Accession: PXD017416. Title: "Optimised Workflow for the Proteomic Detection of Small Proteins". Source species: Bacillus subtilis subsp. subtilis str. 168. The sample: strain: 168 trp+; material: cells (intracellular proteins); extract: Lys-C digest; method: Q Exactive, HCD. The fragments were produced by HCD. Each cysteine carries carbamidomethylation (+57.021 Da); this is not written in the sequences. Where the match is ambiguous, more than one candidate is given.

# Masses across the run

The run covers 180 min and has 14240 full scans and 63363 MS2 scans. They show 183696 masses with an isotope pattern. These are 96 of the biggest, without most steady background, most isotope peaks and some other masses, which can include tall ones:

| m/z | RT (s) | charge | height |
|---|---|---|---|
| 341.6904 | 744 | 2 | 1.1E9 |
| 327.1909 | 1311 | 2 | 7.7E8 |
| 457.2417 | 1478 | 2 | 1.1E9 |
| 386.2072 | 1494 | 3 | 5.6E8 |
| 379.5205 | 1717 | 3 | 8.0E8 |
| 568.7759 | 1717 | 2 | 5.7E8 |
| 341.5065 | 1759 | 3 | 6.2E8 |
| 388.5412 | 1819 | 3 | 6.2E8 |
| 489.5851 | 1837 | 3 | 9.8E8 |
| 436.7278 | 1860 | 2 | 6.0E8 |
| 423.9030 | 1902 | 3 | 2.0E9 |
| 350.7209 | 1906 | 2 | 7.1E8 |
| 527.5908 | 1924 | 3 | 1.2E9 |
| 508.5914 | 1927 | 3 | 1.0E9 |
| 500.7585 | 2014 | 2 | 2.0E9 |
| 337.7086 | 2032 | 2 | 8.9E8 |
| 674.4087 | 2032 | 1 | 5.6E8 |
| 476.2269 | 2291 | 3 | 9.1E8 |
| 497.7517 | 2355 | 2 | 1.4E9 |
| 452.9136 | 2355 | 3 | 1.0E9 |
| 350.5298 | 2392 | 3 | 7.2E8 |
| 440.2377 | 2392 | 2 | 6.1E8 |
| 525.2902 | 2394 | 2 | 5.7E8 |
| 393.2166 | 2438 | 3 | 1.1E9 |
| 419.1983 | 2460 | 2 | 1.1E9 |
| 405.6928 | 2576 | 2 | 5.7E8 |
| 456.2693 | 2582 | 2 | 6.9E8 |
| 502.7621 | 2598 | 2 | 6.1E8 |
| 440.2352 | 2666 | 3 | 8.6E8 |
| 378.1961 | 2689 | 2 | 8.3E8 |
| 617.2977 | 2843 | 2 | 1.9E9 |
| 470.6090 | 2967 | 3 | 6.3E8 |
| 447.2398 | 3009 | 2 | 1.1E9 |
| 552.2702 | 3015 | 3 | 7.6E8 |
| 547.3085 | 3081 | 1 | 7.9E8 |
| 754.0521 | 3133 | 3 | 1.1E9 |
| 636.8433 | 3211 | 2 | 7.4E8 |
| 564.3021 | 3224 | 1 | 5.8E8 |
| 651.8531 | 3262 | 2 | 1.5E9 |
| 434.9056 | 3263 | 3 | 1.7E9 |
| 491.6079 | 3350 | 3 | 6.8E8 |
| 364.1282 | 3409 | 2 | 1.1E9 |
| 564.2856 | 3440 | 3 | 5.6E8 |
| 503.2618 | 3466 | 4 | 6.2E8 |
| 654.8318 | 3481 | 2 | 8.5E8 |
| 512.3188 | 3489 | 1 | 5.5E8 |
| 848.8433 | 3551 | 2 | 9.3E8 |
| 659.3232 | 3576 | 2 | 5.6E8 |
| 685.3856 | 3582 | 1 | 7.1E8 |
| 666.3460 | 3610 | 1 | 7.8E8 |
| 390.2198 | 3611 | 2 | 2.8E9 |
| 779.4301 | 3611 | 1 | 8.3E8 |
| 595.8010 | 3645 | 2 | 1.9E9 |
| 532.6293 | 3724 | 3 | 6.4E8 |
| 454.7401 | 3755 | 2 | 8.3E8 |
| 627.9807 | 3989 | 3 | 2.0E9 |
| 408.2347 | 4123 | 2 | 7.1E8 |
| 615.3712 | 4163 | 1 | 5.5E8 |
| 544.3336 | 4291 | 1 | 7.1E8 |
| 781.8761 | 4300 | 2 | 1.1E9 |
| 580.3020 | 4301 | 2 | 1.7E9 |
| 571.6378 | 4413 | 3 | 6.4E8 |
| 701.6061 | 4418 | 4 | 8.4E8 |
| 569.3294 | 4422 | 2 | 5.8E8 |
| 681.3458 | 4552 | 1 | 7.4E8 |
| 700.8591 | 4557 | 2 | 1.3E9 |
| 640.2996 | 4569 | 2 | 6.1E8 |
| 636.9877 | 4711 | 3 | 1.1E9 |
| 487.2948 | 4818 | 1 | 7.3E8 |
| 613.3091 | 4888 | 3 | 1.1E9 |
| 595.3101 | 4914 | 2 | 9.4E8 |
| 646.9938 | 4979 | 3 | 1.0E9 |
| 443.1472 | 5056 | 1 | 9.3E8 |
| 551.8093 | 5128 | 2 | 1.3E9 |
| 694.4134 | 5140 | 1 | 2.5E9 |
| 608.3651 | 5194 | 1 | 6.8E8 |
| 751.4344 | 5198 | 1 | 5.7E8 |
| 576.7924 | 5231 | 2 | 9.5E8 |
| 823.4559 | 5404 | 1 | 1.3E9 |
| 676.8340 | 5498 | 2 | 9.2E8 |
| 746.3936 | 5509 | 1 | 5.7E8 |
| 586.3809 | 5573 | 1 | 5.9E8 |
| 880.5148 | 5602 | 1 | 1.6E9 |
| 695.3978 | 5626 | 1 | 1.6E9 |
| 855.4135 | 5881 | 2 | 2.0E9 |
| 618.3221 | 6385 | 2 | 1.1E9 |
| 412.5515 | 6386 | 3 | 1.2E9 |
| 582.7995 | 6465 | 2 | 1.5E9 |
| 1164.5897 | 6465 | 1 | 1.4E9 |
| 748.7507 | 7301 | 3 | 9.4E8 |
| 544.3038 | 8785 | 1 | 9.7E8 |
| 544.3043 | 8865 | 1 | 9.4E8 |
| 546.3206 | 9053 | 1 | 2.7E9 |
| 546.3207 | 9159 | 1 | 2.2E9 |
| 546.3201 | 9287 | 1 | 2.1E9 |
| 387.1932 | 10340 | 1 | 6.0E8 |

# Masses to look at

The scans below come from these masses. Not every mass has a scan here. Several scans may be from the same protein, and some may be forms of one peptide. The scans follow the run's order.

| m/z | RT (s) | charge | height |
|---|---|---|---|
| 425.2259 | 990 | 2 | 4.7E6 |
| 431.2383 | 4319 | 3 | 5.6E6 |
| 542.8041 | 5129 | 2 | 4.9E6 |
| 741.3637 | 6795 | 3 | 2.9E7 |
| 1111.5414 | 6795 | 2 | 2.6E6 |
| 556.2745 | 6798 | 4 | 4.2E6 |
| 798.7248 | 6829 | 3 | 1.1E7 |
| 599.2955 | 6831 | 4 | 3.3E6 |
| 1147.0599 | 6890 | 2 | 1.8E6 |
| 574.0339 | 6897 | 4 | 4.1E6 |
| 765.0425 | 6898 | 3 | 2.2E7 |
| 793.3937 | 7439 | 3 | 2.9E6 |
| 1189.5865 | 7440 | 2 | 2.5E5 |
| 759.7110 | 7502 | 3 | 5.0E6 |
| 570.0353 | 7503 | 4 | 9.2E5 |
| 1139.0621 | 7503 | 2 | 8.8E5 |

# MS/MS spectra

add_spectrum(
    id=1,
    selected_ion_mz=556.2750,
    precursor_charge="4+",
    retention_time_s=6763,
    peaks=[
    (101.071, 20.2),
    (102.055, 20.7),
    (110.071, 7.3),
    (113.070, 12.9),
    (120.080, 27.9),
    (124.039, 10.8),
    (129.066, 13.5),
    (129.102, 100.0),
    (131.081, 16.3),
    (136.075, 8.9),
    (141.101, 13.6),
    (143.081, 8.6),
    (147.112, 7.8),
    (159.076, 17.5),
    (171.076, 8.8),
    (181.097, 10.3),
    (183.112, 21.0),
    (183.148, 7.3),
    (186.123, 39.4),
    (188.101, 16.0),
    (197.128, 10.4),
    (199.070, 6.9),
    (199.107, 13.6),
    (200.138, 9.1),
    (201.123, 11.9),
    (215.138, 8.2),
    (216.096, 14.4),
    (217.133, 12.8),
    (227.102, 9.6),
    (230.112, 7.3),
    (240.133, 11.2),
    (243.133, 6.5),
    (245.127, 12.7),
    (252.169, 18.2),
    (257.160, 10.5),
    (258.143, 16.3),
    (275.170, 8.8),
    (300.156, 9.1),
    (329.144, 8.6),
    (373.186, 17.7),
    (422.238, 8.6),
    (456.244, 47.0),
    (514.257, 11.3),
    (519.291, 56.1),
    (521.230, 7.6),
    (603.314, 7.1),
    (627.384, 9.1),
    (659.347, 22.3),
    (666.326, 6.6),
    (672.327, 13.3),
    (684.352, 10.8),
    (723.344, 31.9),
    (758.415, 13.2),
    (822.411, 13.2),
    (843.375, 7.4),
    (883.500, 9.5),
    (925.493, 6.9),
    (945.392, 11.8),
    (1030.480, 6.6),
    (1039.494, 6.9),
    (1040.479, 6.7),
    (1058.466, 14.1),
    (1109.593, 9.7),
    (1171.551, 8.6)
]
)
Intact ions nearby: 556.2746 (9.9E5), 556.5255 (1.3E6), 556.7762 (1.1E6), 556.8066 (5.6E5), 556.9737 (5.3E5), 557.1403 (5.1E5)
Matches:
1. NTDEEARELLTQVGM[Oxidation]PFQK	0.99
Annotated peaks: [(101.07, "imm. Q"), (102.06, "imm. E"), (120.08, "imm. F"), (129.10, "y1-H2O+"), (147.11, "y1+"), (188.10, "a2+"), (199.07, "b2-NH3+"), (216.10, "b2+"), (257.16, "y2-H2O+"), (258.14, "y2-NH3+"), (275.17, "y2+"), (373.19, "int PFQ"), (422.24, "y3+"), (519.29, "y4+"), (521.23, "b9-NH3++"), (659.35, "y6-CH4SO+"), (666.33, "y5+"), (723.34, "y6+"), (758.42, "y7-CH4SO+"), (822.41, "y7+"), (843.38, "b15-H2O++"), (945.39, "b8+"), (1030.48, "a9+"), (1058.47, "b9+"), (1171.55, "b10+")]

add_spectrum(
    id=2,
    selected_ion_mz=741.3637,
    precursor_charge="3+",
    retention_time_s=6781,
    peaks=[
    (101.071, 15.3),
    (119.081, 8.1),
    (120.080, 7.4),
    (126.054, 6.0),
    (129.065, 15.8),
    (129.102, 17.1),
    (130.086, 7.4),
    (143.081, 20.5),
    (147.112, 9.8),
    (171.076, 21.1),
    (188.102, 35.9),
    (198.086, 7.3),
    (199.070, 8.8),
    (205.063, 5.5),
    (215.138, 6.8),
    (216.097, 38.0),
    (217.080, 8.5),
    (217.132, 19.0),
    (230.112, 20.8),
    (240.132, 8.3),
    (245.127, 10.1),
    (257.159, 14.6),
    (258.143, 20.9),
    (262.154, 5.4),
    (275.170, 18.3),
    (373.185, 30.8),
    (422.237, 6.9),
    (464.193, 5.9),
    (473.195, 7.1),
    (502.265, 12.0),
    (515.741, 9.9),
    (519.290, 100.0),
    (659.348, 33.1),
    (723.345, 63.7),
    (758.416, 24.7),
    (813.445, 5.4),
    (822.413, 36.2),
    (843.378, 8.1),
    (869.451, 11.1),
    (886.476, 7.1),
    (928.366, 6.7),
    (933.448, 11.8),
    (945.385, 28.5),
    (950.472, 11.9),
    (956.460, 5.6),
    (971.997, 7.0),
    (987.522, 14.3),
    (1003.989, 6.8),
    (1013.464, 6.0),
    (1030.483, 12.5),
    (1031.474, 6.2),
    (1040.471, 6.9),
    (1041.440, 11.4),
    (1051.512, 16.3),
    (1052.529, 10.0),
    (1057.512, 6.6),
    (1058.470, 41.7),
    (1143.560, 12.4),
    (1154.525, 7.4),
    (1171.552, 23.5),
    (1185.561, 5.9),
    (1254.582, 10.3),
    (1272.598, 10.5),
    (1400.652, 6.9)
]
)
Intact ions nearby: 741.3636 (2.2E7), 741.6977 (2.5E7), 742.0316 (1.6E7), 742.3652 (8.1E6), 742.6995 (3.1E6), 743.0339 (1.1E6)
The same neutral mass as scan 1, in a different charge state and at about the same time. The peaks in common include scan 1's b9+, b10+, y1+, y2+, y3+, y4+, y6+ and y7+.
Matches:
1. NTDEEARELLTQVGM[Oxidation]PFQK	0.99
Annotated peaks: [(101.07, "imm. Q"), (120.08, "imm. F"), (129.10, "y1-H2O+"), (130.09, "y1-NH3+"), (147.11, "y1+"), (188.10, "a2+"), (198.09, "b2-H2O+"), (199.07, "b2-NH3+"), (205.06, "int GM[Oxidation]"), (215.14, "int LT"), (216.10, "b2+"), (217.08, "int TD"), (217.13, "int PF-CO"), (230.11, "int TQ"), (245.13, "int PF"), (257.16, "y2-H2O+"), (258.14, "y2-NH3+"), (275.17, "y2+"), (373.19, "int PFQ"), (422.24, "y3+"), (464.19, "b8-H2O++"), (473.20, "b8++"), (502.27, "y4-NH3+"), (519.29, "y4+"), (659.35, "y6-CH4SO+"), (723.35, "y6+"), (758.42, "y7-CH4SO+"), (822.41, "y7+"), (886.48, "y8-CH4SO+"), (928.37, "b8-NH3+"), (933.45, "y8-NH3+"), (945.39, "b8+"), (950.47, "y8+"), (972.00, "y17-CH4SO++"), (987.52, "y9-CH4SO+"), (1003.99, "y17++"), (1041.44, "b9-NH3+"), (1051.51, "y9+"), (1058.47, "b9+"), (1143.56, "a10+"), (1154.53, "b10-NH3+"), (1171.55, "b10+"), (1254.58, "b11-H2O+"), (1272.60, "b11+"), (1400.65, "b12+")]

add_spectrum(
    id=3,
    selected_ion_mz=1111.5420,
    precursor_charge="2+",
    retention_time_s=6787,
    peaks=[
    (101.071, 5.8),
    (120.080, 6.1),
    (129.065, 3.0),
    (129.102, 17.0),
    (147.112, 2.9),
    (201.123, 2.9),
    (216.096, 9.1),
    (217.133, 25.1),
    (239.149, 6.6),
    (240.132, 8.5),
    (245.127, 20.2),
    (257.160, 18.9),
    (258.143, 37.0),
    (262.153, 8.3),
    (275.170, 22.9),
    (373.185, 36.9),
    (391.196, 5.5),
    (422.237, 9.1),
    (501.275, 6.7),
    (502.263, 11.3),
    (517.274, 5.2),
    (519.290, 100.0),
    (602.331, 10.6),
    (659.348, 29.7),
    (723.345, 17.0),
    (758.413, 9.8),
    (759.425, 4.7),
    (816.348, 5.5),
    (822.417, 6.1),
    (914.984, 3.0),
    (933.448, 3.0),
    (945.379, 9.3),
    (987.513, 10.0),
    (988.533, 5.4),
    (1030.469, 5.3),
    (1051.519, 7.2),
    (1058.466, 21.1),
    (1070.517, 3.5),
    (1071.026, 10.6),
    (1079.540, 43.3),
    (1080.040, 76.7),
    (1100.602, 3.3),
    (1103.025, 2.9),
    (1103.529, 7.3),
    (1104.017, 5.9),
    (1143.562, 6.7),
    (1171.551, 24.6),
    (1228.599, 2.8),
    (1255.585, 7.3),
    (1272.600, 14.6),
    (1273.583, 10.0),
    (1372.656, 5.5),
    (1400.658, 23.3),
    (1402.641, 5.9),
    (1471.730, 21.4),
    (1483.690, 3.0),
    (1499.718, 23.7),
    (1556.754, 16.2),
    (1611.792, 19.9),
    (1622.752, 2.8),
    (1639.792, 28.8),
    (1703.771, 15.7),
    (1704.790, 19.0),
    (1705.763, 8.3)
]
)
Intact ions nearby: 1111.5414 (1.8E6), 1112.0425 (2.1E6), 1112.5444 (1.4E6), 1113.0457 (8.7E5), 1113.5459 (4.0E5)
Same neutral mass as scan 2, at another charge and at about the same time. Recurring here: that scan's b12+, y1+, y2+, y3+, y4+, y6+, y7+ and y9+.
Matches:
1. NTDEEARELLTQVGM[Oxidation]PFQK	0.99
Annotated peaks: [(101.07, "imm. Q"), (120.08, "imm. F"), (129.10, "y1-H2O+"), (147.11, "y1+"), (216.10, "b2+"), (217.13, "int PF-CO"), (245.13, "int PF"), (257.16, "y2-H2O+"), (258.14, "y2-NH3+"), (275.17, "y2+"), (373.19, "int PFQ"), (422.24, "y3+"), (501.28, "y4-H2O+"), (502.26, "y4-NH3+"), (519.29, "y4+"), (602.33, "y5-CH4SO+"), (659.35, "y6-CH4SO+"), (723.35, "y6+"), (758.41, "y7-CH4SO+"), (816.35, "b7+"), (822.42, "y7+"), (933.45, "y8-NH3+"), (945.38, "b8+"), (987.51, "y9-CH4SO+"), (1030.47, "a9+"), (1051.52, "y9+"), (1058.47, "b9+"), (1079.54, "parent-CH4SO++"), (1080.04, "parent-CH4SO++ M+1"), (1100.60, "y10-CH4SO+"), (1103.03, "parent-NH3++"), (1103.53, "parent-NH3++ M+1"), (1143.56, "a10+"), (1171.55, "b10+"), (1255.59, "b11-NH3+"), (1272.60, "b11+"), (1372.66, "a12+"), (1400.66, "b12+"), (1471.73, "a13+"), (1499.72, "b13+"), (1556.75, "b14+"), (1639.79, "b15-CH4SO+"), (1703.77, "b15+")]

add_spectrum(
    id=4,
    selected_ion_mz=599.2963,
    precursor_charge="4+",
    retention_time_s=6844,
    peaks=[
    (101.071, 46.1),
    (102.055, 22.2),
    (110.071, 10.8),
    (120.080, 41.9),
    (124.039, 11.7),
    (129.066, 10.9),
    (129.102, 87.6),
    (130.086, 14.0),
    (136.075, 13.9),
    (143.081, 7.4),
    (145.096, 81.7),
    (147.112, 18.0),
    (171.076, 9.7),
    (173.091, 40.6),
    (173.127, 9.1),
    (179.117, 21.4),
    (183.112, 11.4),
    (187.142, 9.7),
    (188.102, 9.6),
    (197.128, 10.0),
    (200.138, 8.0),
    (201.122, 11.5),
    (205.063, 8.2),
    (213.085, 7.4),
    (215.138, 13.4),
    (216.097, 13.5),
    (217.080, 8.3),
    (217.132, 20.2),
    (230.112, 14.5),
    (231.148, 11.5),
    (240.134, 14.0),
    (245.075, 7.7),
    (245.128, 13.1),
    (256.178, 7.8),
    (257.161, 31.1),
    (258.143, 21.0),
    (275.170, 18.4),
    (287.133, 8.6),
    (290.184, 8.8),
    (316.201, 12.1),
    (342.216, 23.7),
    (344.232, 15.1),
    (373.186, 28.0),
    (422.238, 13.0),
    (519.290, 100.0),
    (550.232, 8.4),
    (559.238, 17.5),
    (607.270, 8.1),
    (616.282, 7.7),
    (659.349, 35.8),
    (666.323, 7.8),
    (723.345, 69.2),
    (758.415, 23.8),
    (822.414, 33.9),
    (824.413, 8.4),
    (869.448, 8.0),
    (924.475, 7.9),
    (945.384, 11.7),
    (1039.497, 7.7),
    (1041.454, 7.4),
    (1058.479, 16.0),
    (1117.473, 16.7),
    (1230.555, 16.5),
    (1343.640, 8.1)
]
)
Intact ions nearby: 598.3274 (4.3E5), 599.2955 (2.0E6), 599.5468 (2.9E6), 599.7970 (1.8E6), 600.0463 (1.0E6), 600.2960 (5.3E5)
Against scan 1, the neutral mass is about 172.09 Da heavier. Recurring here: that scan's y1+, y2+, y3+, y4+, y5+, y6+ and y7+. Shifted by that mass: scan 1's b8+ to 1117.47 (b10+ here), b9+ to 1230.56 (b11+ here), b10+ to 1343.64 (b12+ here).
Matches:
1. TANTDEEARELLTQVGM[Oxidation]PFQK	0.99
Annotated peaks: [(101.07, "imm. Q"), (102.06, "imm. E"), (120.08, "imm. F"), (129.10, "y1-H2O+"), (130.09, "y1-NH3+"), (145.10, "a2+"), (147.11, "y1+"), (173.09, "b2+"), (187.14, "int LT-CO"), (188.10, "int NT-CO"), (197.13, "int LT-H2O"), (205.06, "int GM[Oxidation]"), (215.14, "int LT"), (216.10, "int NT"), (217.08, "int TD"), (217.13, "int PF-CO"), (230.11, "int TQ"), (245.08, "int DE"), (245.13, "int PF"), (257.16, "y2-H2O+"), (258.14, "y2-NH3+"), (275.17, "y2+"), (287.13, "b3+"), (373.19, "int PFQ"), (422.24, "y3+"), (519.29, "y4+"), (550.23, "b10-H2O++"), (559.24, "b10++"), (607.27, "b11-NH3++"), (659.35, "y6-CH4SO+"), (666.32, "y5+"), (723.35, "y6+"), (758.42, "y7-CH4SO+"), (822.41, "y7+"), (1117.47, "b10+"), (1230.56, "b11+"), (1343.64, "b12+")]

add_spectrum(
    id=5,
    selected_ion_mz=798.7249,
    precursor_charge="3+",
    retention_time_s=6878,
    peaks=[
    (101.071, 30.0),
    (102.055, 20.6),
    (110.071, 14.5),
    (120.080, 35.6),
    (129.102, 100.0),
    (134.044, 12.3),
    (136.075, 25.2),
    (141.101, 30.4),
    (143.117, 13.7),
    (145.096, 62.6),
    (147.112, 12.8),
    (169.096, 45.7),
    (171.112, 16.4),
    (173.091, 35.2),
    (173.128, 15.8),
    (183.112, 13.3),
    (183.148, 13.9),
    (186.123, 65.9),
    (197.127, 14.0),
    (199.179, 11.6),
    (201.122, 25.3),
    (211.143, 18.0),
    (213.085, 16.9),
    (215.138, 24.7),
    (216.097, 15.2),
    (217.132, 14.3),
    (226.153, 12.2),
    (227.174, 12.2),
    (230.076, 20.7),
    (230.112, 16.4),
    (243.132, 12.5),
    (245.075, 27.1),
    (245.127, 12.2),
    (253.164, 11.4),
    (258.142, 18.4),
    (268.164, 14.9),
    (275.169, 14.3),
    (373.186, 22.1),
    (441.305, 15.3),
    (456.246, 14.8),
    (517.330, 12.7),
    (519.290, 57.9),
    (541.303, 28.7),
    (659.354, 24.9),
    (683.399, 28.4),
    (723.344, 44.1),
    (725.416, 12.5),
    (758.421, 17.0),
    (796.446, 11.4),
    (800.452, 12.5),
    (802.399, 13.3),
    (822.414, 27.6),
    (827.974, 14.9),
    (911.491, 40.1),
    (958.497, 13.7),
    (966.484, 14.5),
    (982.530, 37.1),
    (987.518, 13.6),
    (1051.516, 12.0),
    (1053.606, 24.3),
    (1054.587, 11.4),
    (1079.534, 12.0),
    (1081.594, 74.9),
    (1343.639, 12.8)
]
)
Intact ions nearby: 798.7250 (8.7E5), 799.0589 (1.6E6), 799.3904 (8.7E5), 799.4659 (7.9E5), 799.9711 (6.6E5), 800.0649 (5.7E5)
The same neutral mass as scan 4, at another charge. Shared peaks include that scan's b2+, b12+, y1+, y2+, y4+, y6+ and y7+.
Matches:
1. TANTDEEARELLTQVGM[Oxidation]PFQK	0.90
Annotated peaks: [(101.07, "imm. Q"), (102.06, "imm. E"), (120.08, "imm. F"), (129.10, "y1-H2O+"), (145.10, "a2+"), (147.11, "y1+"), (173.09, "b2+"), (258.14, "y2-NH3+"), (275.17, "y2+"), (373.19, "int PFQ"), (519.29, "y4+"), (723.34, "y6+"), (758.42, "y7-CH4SO+"), (822.41, "y7+"), (987.52, "y9-CH4SO+"), (1051.52, "y9+"), (1343.64, "b12+")]

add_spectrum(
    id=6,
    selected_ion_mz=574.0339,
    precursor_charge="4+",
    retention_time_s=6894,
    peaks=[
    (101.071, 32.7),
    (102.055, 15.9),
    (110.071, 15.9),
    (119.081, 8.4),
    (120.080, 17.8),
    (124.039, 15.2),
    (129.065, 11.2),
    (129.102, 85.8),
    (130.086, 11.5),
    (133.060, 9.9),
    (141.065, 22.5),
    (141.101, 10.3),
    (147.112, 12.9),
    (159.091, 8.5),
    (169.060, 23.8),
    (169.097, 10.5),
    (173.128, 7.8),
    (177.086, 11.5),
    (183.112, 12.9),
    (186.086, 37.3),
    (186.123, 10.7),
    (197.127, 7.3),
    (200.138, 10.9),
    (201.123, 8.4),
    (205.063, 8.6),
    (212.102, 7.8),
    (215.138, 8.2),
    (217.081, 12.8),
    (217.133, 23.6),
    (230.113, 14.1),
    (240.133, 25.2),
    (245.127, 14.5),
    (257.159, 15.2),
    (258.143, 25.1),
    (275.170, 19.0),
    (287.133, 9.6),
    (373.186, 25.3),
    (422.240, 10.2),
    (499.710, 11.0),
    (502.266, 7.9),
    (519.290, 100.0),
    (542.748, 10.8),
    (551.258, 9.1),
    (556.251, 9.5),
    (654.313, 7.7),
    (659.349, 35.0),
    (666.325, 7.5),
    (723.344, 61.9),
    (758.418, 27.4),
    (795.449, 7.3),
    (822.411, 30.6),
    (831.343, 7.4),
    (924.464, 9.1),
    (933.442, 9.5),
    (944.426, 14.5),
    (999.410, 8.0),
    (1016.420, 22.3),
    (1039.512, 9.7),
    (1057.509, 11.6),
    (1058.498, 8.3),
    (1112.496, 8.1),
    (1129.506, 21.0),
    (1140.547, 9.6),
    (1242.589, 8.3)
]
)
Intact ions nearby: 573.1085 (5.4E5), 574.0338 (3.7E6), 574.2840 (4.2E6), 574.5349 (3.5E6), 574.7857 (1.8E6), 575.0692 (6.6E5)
Relative to scan 1, this peptide measures about 71.04 Da heavier. Shared peaks include scan 1's y1+, y2+, y3+, y4+, y5+, y6+ and y7+. Moved by the same mass: scan 1's b2+ to 287.13 (b3+ here), b8+ to 1016.42 (b9+ here), b9+ to 1129.51 (b10+ here), b10+ to 1242.59 (b11+ here).
Matches:
1. ANTDEEARELLTQVGM[Oxidation]PFQK	0.99
Annotated peaks: [(101.07, "imm. Q"), (102.06, "imm. E"), (120.08, "imm. F"), (129.10, "y1-H2O+"), (130.09, "y1-NH3+"), (147.11, "y1+"), (169.06, "b2-NH3+"), (186.09, "b2+"), (197.13, "int LT-H2O"), (205.06, "int GM[Oxidation]"), (212.10, "int TQ-H2O"), (215.14, "int LT"), (217.08, "int TD"), (217.13, "int PF-CO"), (230.11, "int TQ"), (245.13, "int PF"), (257.16, "y2-H2O+"), (258.14, "y2-NH3+"), (275.17, "y2+"), (287.13, "b3+"), (373.19, "int PFQ"), (422.24, "y3+"), (499.71, "b9-H2O++"), (502.27, "y4-NH3+"), (519.29, "y4+"), (556.25, "b10-H2O++"), (659.35, "y6-CH4SO+"), (666.33, "y5+"), (723.34, "y6+"), (758.42, "y7-CH4SO+"), (822.41, "y7+"), (933.44, "y8-NH3+"), (1016.42, "b9+"), (1129.51, "b10+"), (1242.59, "b11+")]

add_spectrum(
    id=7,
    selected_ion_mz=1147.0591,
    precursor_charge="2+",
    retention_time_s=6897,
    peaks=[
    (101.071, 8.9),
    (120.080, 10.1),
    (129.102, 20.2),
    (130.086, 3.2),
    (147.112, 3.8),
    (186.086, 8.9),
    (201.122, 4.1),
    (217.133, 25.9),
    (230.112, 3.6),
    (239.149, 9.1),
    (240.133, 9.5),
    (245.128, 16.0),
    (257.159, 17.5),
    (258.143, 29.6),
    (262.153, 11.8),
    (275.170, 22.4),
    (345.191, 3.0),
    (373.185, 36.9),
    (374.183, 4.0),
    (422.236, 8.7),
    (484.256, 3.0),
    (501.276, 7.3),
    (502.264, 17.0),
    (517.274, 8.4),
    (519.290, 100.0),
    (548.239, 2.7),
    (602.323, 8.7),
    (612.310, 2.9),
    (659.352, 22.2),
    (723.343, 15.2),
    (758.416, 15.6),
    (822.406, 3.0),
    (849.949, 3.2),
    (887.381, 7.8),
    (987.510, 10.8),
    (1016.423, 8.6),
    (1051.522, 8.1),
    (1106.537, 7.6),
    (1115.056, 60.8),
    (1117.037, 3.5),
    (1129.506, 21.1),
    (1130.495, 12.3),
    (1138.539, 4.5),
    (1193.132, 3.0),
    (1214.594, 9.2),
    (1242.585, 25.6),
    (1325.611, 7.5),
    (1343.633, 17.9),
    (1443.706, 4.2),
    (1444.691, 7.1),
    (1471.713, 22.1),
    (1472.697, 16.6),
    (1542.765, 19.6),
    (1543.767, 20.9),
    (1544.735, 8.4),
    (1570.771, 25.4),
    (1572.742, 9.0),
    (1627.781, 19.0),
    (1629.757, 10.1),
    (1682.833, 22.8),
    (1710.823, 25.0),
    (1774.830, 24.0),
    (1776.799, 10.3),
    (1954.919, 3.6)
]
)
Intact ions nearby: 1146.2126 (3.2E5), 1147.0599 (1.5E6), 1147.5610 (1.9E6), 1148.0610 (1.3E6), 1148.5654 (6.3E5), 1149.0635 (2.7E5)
Same neutral mass as scan 6, in a different charge state and at about the same time. Shared peaks include scan 6's b10+, b11+, y1+, y2+, y3+, y4+, y6+ and y7+.
Matches:
1. ANTDEEARELLTQVGM[Oxidation]PFQK	0.99
Annotated peaks: [(101.07, "imm. Q"), (120.08, "imm. F"), (129.10, "y1-H2O+"), (130.09, "y1-NH3+"), (147.11, "y1+"), (186.09, "b2+"), (217.13, "int PF-CO"), (230.11, "int TQ"), (245.13, "int PF"), (257.16, "y2-H2O+"), (258.14, "y2-NH3+"), (275.17, "y2+"), (373.19, "int PFQ"), (422.24, "y3+"), (501.28, "y4-H2O+"), (502.26, "y4-NH3+"), (519.29, "y4+"), (602.32, "y5-CH4SO+"), (659.35, "y6-CH4SO+"), (723.34, "y6+"), (758.42, "y7-CH4SO+"), (822.41, "y7+"), (887.38, "b8+"), (1016.42, "b9+"), (1051.52, "y9+"), (1115.06, "parent-CH4SO++"), (1129.51, "b10+"), (1138.54, "parent-NH3++"), (1214.59, "a11+"), (1242.59, "b11+"), (1325.61, "b12-H2O+"), (1343.63, "b12+"), (1443.71, "a13+"), (1471.71, "b13+"), (1542.77, "a14+"), (1543.77, "a14+ M+1"), (1570.77, "b14+"), (1627.78, "b15+"), (1710.82, "b16-CH4SO+"), (1774.83, "b16+")]

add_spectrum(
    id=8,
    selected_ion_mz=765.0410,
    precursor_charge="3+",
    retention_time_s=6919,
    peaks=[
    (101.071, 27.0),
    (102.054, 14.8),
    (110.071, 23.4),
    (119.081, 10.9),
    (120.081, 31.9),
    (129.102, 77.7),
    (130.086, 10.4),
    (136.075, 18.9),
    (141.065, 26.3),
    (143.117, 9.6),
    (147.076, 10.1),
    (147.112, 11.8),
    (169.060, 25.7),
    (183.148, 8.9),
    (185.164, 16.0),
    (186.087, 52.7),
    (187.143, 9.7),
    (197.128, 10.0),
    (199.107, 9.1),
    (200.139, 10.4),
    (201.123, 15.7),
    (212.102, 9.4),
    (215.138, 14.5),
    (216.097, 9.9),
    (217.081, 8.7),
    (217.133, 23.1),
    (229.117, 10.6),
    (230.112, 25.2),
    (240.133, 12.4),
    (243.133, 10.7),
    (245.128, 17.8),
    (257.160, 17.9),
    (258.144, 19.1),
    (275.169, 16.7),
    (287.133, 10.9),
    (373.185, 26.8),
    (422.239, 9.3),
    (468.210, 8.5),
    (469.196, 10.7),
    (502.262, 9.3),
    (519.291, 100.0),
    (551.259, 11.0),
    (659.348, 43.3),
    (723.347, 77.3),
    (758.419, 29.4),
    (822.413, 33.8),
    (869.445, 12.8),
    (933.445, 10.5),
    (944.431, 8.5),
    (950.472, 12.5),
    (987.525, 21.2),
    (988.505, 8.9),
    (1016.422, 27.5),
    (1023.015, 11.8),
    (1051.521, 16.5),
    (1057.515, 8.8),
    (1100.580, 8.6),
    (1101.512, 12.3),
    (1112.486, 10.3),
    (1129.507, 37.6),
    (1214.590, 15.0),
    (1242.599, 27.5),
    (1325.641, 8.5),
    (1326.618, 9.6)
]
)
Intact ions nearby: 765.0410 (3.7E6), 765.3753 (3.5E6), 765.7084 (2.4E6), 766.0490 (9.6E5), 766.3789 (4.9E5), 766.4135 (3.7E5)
The same neutral mass as scan 7, at another charge and at about the same time. Recurring here: scan 7's b11+, y1+, y2+, y3+, y4+, y6+, y7+ and y9+.
Matches:
1. ANTDEEARELLTQVGM[Oxidation]PFQK	0.99
Annotated peaks: [(101.07, "imm. Q"), (102.05, "imm. E"), (120.08, "imm. F"), (129.10, "y1-H2O+"), (130.09, "y1-NH3+"), (147.11, "y1+"), (169.06, "b2-NH3+"), (186.09, "b2+"), (187.14, "int LT-CO"), (197.13, "int LT-H2O"), (212.10, "int TQ-H2O"), (215.14, "int LT"), (216.10, "int NT"), (217.08, "int TD"), (217.13, "int PF-CO"), (230.11, "int TQ"), (243.13, "int EL"), (245.13, "int PF"), (257.16, "y2-H2O+"), (258.14, "y2-NH3+"), (275.17, "y2+"), (287.13, "b3+"), (373.19, "int PFQ"), (422.24, "y3+"), (502.26, "y4-NH3+"), (519.29, "y4+"), (659.35, "y6-CH4SO+"), (723.35, "y6+"), (758.42, "y7-CH4SO+"), (822.41, "y7+"), (933.45, "y8-NH3+"), (950.47, "y8+"), (987.53, "y9-CH4SO+"), (1016.42, "b9+"), (1051.52, "y9+"), (1101.51, "a10+"), (1112.49, "b10-NH3+"), (1129.51, "b10+"), (1214.59, "a11+"), (1242.60, "b11+"), (1326.62, "b12-NH3+")]

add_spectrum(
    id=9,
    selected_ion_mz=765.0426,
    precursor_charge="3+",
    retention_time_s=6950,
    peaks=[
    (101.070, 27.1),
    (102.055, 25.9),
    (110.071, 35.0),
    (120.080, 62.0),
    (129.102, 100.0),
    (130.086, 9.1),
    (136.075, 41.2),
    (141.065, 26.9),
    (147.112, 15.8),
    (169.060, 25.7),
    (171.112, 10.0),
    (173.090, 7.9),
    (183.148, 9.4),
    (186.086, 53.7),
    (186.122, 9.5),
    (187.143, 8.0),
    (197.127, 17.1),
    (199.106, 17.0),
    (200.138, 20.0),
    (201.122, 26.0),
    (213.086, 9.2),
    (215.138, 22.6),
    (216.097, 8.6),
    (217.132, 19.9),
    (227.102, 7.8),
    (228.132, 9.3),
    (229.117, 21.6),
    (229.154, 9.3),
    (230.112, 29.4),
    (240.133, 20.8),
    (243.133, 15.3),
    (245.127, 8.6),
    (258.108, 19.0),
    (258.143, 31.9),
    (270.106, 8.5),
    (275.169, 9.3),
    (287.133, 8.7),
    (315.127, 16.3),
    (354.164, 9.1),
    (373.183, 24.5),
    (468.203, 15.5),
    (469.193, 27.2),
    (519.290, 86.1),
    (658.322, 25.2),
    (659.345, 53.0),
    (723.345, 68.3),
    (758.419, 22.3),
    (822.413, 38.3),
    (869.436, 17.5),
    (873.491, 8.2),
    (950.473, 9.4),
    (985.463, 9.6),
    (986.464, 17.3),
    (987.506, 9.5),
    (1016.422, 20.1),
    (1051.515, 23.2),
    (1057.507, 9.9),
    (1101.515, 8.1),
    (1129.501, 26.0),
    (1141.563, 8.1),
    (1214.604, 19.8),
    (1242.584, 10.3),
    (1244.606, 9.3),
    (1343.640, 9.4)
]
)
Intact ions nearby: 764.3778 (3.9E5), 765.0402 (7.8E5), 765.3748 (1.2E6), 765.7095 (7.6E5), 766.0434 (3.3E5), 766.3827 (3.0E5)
Same neutral mass as scan 6, at another charge. Recurring here: scan 6's b9+, b10+, b11+, y1+, y2+, y4+, y6+ and y7+.
Matches:
1. ANTDEEARELLTQVGM[Oxidation]PFQK	0.99
Annotated peaks: [(101.07, "imm. Q"), (102.06, "imm. E"), (120.08, "imm. F"), (129.10, "y1-H2O+"), (130.09, "y1-NH3+"), (147.11, "y1+"), (169.06, "b2-NH3+"), (186.09, "b2+"), (258.14, "y2-NH3+"), (270.11, "b3-NH3+"), (275.17, "y2+"), (287.13, "b3+"), (373.18, "int PFQ"), (519.29, "y4+"), (659.35, "y6-CH4SO+"), (723.35, "y6+"), (758.42, "y7-CH4SO+"), (822.41, "y7+"), (950.47, "y8+"), (1016.42, "b9+"), (1051.52, "y9+"), (1101.52, "a10+"), (1129.50, "b10+"), (1242.58, "b11+"), (1343.64, "b12+")]

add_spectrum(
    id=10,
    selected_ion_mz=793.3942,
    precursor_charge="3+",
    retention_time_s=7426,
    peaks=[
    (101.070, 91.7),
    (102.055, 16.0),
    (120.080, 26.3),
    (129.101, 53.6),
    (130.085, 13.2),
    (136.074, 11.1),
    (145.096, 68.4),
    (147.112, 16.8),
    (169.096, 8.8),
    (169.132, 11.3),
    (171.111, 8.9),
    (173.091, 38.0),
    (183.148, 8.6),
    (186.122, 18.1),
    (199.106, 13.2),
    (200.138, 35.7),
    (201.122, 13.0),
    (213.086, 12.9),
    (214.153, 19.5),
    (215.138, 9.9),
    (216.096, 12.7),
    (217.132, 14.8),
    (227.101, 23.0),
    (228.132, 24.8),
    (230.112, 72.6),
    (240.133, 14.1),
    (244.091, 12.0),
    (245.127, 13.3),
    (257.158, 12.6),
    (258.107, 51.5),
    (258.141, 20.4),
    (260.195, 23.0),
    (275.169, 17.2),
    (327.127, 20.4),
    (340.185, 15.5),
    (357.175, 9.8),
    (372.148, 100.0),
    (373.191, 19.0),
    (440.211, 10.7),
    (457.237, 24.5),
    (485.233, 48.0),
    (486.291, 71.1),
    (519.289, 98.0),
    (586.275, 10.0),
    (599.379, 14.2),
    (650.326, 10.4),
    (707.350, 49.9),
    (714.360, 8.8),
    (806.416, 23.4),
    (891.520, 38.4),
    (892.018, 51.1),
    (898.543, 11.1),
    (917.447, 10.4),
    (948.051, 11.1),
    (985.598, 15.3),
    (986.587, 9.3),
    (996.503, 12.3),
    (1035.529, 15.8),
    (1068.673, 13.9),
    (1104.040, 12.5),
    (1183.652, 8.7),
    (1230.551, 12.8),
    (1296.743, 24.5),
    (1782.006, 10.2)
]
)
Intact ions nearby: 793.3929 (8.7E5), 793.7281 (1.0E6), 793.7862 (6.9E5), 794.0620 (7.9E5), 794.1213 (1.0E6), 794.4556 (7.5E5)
Compared with scan 5, this peptide measures about 15.99 Da lighter. The peaks in common include scan 5's b2+, y1+, y2+ and y4+. Shifted by that mass: that scan's y6+ to 707.35, y7+ to 806.42, y9+ to 1035.53.
Matches:
1. TANTDEEARELLTQVGMPFQK	0.90
Annotated peaks: [(101.07, "imm. Q"), (102.06, "imm. E"), (120.08, "imm. F"), (129.10, "y1-H2O+"), (130.09, "y1-NH3+"), (145.10, "a2+"), (147.11, "y1+"), (173.09, "b2+"), (257.16, "y2-H2O+"), (258.14, "y2-NH3+"), (275.17, "y2+"), (519.29, "y4+"), (650.33, "y5+"), (707.35, "y6+"), (806.42, "y7+"), (917.45, "y8-NH3+"), (1035.53, "y9+"), (1230.55, "b11+")]

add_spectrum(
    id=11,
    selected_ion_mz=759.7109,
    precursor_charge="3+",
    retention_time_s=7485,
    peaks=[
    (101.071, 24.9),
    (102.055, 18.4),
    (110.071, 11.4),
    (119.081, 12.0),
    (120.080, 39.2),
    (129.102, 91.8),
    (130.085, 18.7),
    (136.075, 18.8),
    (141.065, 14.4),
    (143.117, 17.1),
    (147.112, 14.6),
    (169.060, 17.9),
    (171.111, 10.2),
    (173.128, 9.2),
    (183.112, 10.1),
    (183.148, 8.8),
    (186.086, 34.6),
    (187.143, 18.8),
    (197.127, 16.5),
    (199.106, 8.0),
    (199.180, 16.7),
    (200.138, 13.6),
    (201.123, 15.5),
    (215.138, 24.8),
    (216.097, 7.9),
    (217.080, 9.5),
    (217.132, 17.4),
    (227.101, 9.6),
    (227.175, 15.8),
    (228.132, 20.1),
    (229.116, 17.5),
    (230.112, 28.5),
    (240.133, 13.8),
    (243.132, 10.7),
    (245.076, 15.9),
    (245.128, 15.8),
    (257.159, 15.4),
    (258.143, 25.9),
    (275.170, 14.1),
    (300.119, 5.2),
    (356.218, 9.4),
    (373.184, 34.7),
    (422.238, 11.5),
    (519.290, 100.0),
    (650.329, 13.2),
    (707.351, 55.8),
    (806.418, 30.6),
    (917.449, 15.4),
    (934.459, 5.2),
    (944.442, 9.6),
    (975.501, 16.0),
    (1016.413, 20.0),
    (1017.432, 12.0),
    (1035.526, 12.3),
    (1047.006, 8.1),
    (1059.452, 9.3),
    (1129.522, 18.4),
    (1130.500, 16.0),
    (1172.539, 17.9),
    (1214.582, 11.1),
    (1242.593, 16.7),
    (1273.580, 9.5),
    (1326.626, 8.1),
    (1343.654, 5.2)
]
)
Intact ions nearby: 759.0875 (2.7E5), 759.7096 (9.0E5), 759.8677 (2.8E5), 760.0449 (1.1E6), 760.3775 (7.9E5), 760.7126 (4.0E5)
Relative to scan 8, this peptide measures about 15.99 Da lighter. Recurring here: scan 8's b2+, b9+, b11+, y1+, y2+, y3+ and y4+. Shifted by that mass: scan 8's y6+ to 707.35, y7+ to 806.42, y9+ to 1035.53.
Matches:
1. ANTDEEARELLTQVGMPFQK	0.99
Annotated peaks: [(101.07, "imm. Q"), (102.06, "imm. E"), (120.08, "imm. F"), (129.10, "y1-H2O+"), (130.09, "y1-NH3+"), (147.11, "y1+"), (169.06, "b2-NH3+"), (186.09, "b2+"), (257.16, "y2-H2O+"), (258.14, "y2-NH3+"), (275.17, "y2+"), (356.22, "int ELL"), (373.18, "int PFQ"), (422.24, "y3+"), (519.29, "y4+"), (650.33, "y5+"), (707.35, "y6+"), (806.42, "y7+"), (917.45, "y8-NH3+"), (1016.41, "b9+"), (1035.53, "y9+"), (1242.59, "b11+")]

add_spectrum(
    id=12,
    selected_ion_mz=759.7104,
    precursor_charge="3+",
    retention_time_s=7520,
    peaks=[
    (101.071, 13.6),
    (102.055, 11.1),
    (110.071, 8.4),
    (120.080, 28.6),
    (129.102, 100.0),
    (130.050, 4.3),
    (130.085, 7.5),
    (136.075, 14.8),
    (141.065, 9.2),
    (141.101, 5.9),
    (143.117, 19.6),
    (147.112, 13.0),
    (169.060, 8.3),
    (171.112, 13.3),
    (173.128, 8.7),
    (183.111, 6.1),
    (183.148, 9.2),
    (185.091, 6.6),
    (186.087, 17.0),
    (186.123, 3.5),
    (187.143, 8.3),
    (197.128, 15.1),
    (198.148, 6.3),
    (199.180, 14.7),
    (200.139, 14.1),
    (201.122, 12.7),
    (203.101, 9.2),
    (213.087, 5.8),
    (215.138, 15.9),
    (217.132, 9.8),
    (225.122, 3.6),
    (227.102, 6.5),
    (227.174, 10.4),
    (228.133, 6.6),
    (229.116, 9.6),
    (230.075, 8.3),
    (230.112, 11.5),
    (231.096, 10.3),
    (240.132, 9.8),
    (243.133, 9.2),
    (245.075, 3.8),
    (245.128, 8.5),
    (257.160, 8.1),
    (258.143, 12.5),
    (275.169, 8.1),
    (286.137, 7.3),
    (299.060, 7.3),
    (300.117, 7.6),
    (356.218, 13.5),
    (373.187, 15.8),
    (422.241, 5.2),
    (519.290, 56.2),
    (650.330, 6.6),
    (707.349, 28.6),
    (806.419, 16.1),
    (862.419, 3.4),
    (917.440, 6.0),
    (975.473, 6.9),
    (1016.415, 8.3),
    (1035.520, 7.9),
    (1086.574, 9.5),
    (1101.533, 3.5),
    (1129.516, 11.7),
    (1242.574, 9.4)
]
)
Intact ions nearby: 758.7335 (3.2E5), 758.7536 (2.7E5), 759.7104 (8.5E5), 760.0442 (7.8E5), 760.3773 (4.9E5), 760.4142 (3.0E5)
The same precursor as scan 11. Recurring here: scan 11's y1+, y2+, y3+, y4+, y5+, y6+, y7+ and y9+.
Matches:
1. ANTDEEARELLTQVGMPFQK	0.99
Annotated peaks: [(101.07, "imm. Q"), (102.06, "imm. E"), (120.08, "imm. F"), (129.10, "y1-H2O+"), (130.09, "y1-NH3+"), (147.11, "y1+"), (169.06, "b2-NH3+"), (186.09, "b2+"), (257.16, "y2-H2O+"), (258.14, "y2-NH3+"), (275.17, "y2+"), (356.22, "int ELL"), (373.19, "int PFQ"), (422.24, "y3+"), (519.29, "y4+"), (650.33, "y5+"), (707.35, "y6+"), (806.42, "y7+"), (917.44, "y8-NH3+"), (1016.42, "b9+"), (1035.52, "y9+"), (1129.52, "b10+"), (1242.57, "b11+")]

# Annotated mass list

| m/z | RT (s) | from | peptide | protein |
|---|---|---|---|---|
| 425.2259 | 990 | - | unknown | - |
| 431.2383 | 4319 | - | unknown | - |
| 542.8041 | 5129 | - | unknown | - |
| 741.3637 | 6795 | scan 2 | NTDEEARELLTQVGM[Oxidation]PFQK | rplE |
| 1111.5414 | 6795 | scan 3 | NTDEEARELLTQVGM[Oxidation]PFQK | rplE |
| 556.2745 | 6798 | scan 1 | NTDEEARELLTQVGM[Oxidation]PFQK | rplE |
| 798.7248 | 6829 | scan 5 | TANTDEEARELLTQVGM[Oxidation]PFQK | rplE |
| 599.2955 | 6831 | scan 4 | TANTDEEARELLTQVGM[Oxidation]PFQK | rplE |
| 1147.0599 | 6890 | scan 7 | ANTDEEARELLTQVGM[Oxidation]PFQK | rplE |
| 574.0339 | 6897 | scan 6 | ANTDEEARELLTQVGM[Oxidation]PFQK | rplE |
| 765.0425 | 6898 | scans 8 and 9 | ANTDEEARELLTQVGM[Oxidation]PFQK | rplE |
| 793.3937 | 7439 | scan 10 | TANTDEEARELLTQVGMPFQK | rplE |
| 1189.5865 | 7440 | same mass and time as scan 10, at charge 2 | TANTDEEARELLTQVGMPFQK | rplE |
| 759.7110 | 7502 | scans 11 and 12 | ANTDEEARELLTQVGMPFQK | rplE |
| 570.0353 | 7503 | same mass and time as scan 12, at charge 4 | ANTDEEARELLTQVGMPFQK | rplE |
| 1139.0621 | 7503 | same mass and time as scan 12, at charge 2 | ANTDEEARELLTQVGMPFQK | rplE |

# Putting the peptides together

- Scans 1, 2, 3, 4, 5, 6, 7, 8, 9, 10, 11 and 12: 3 peptides of Large ribosomal subunit protein uL5 (rplE, P12877). These scans cover residues 159-179 of its 179 residues.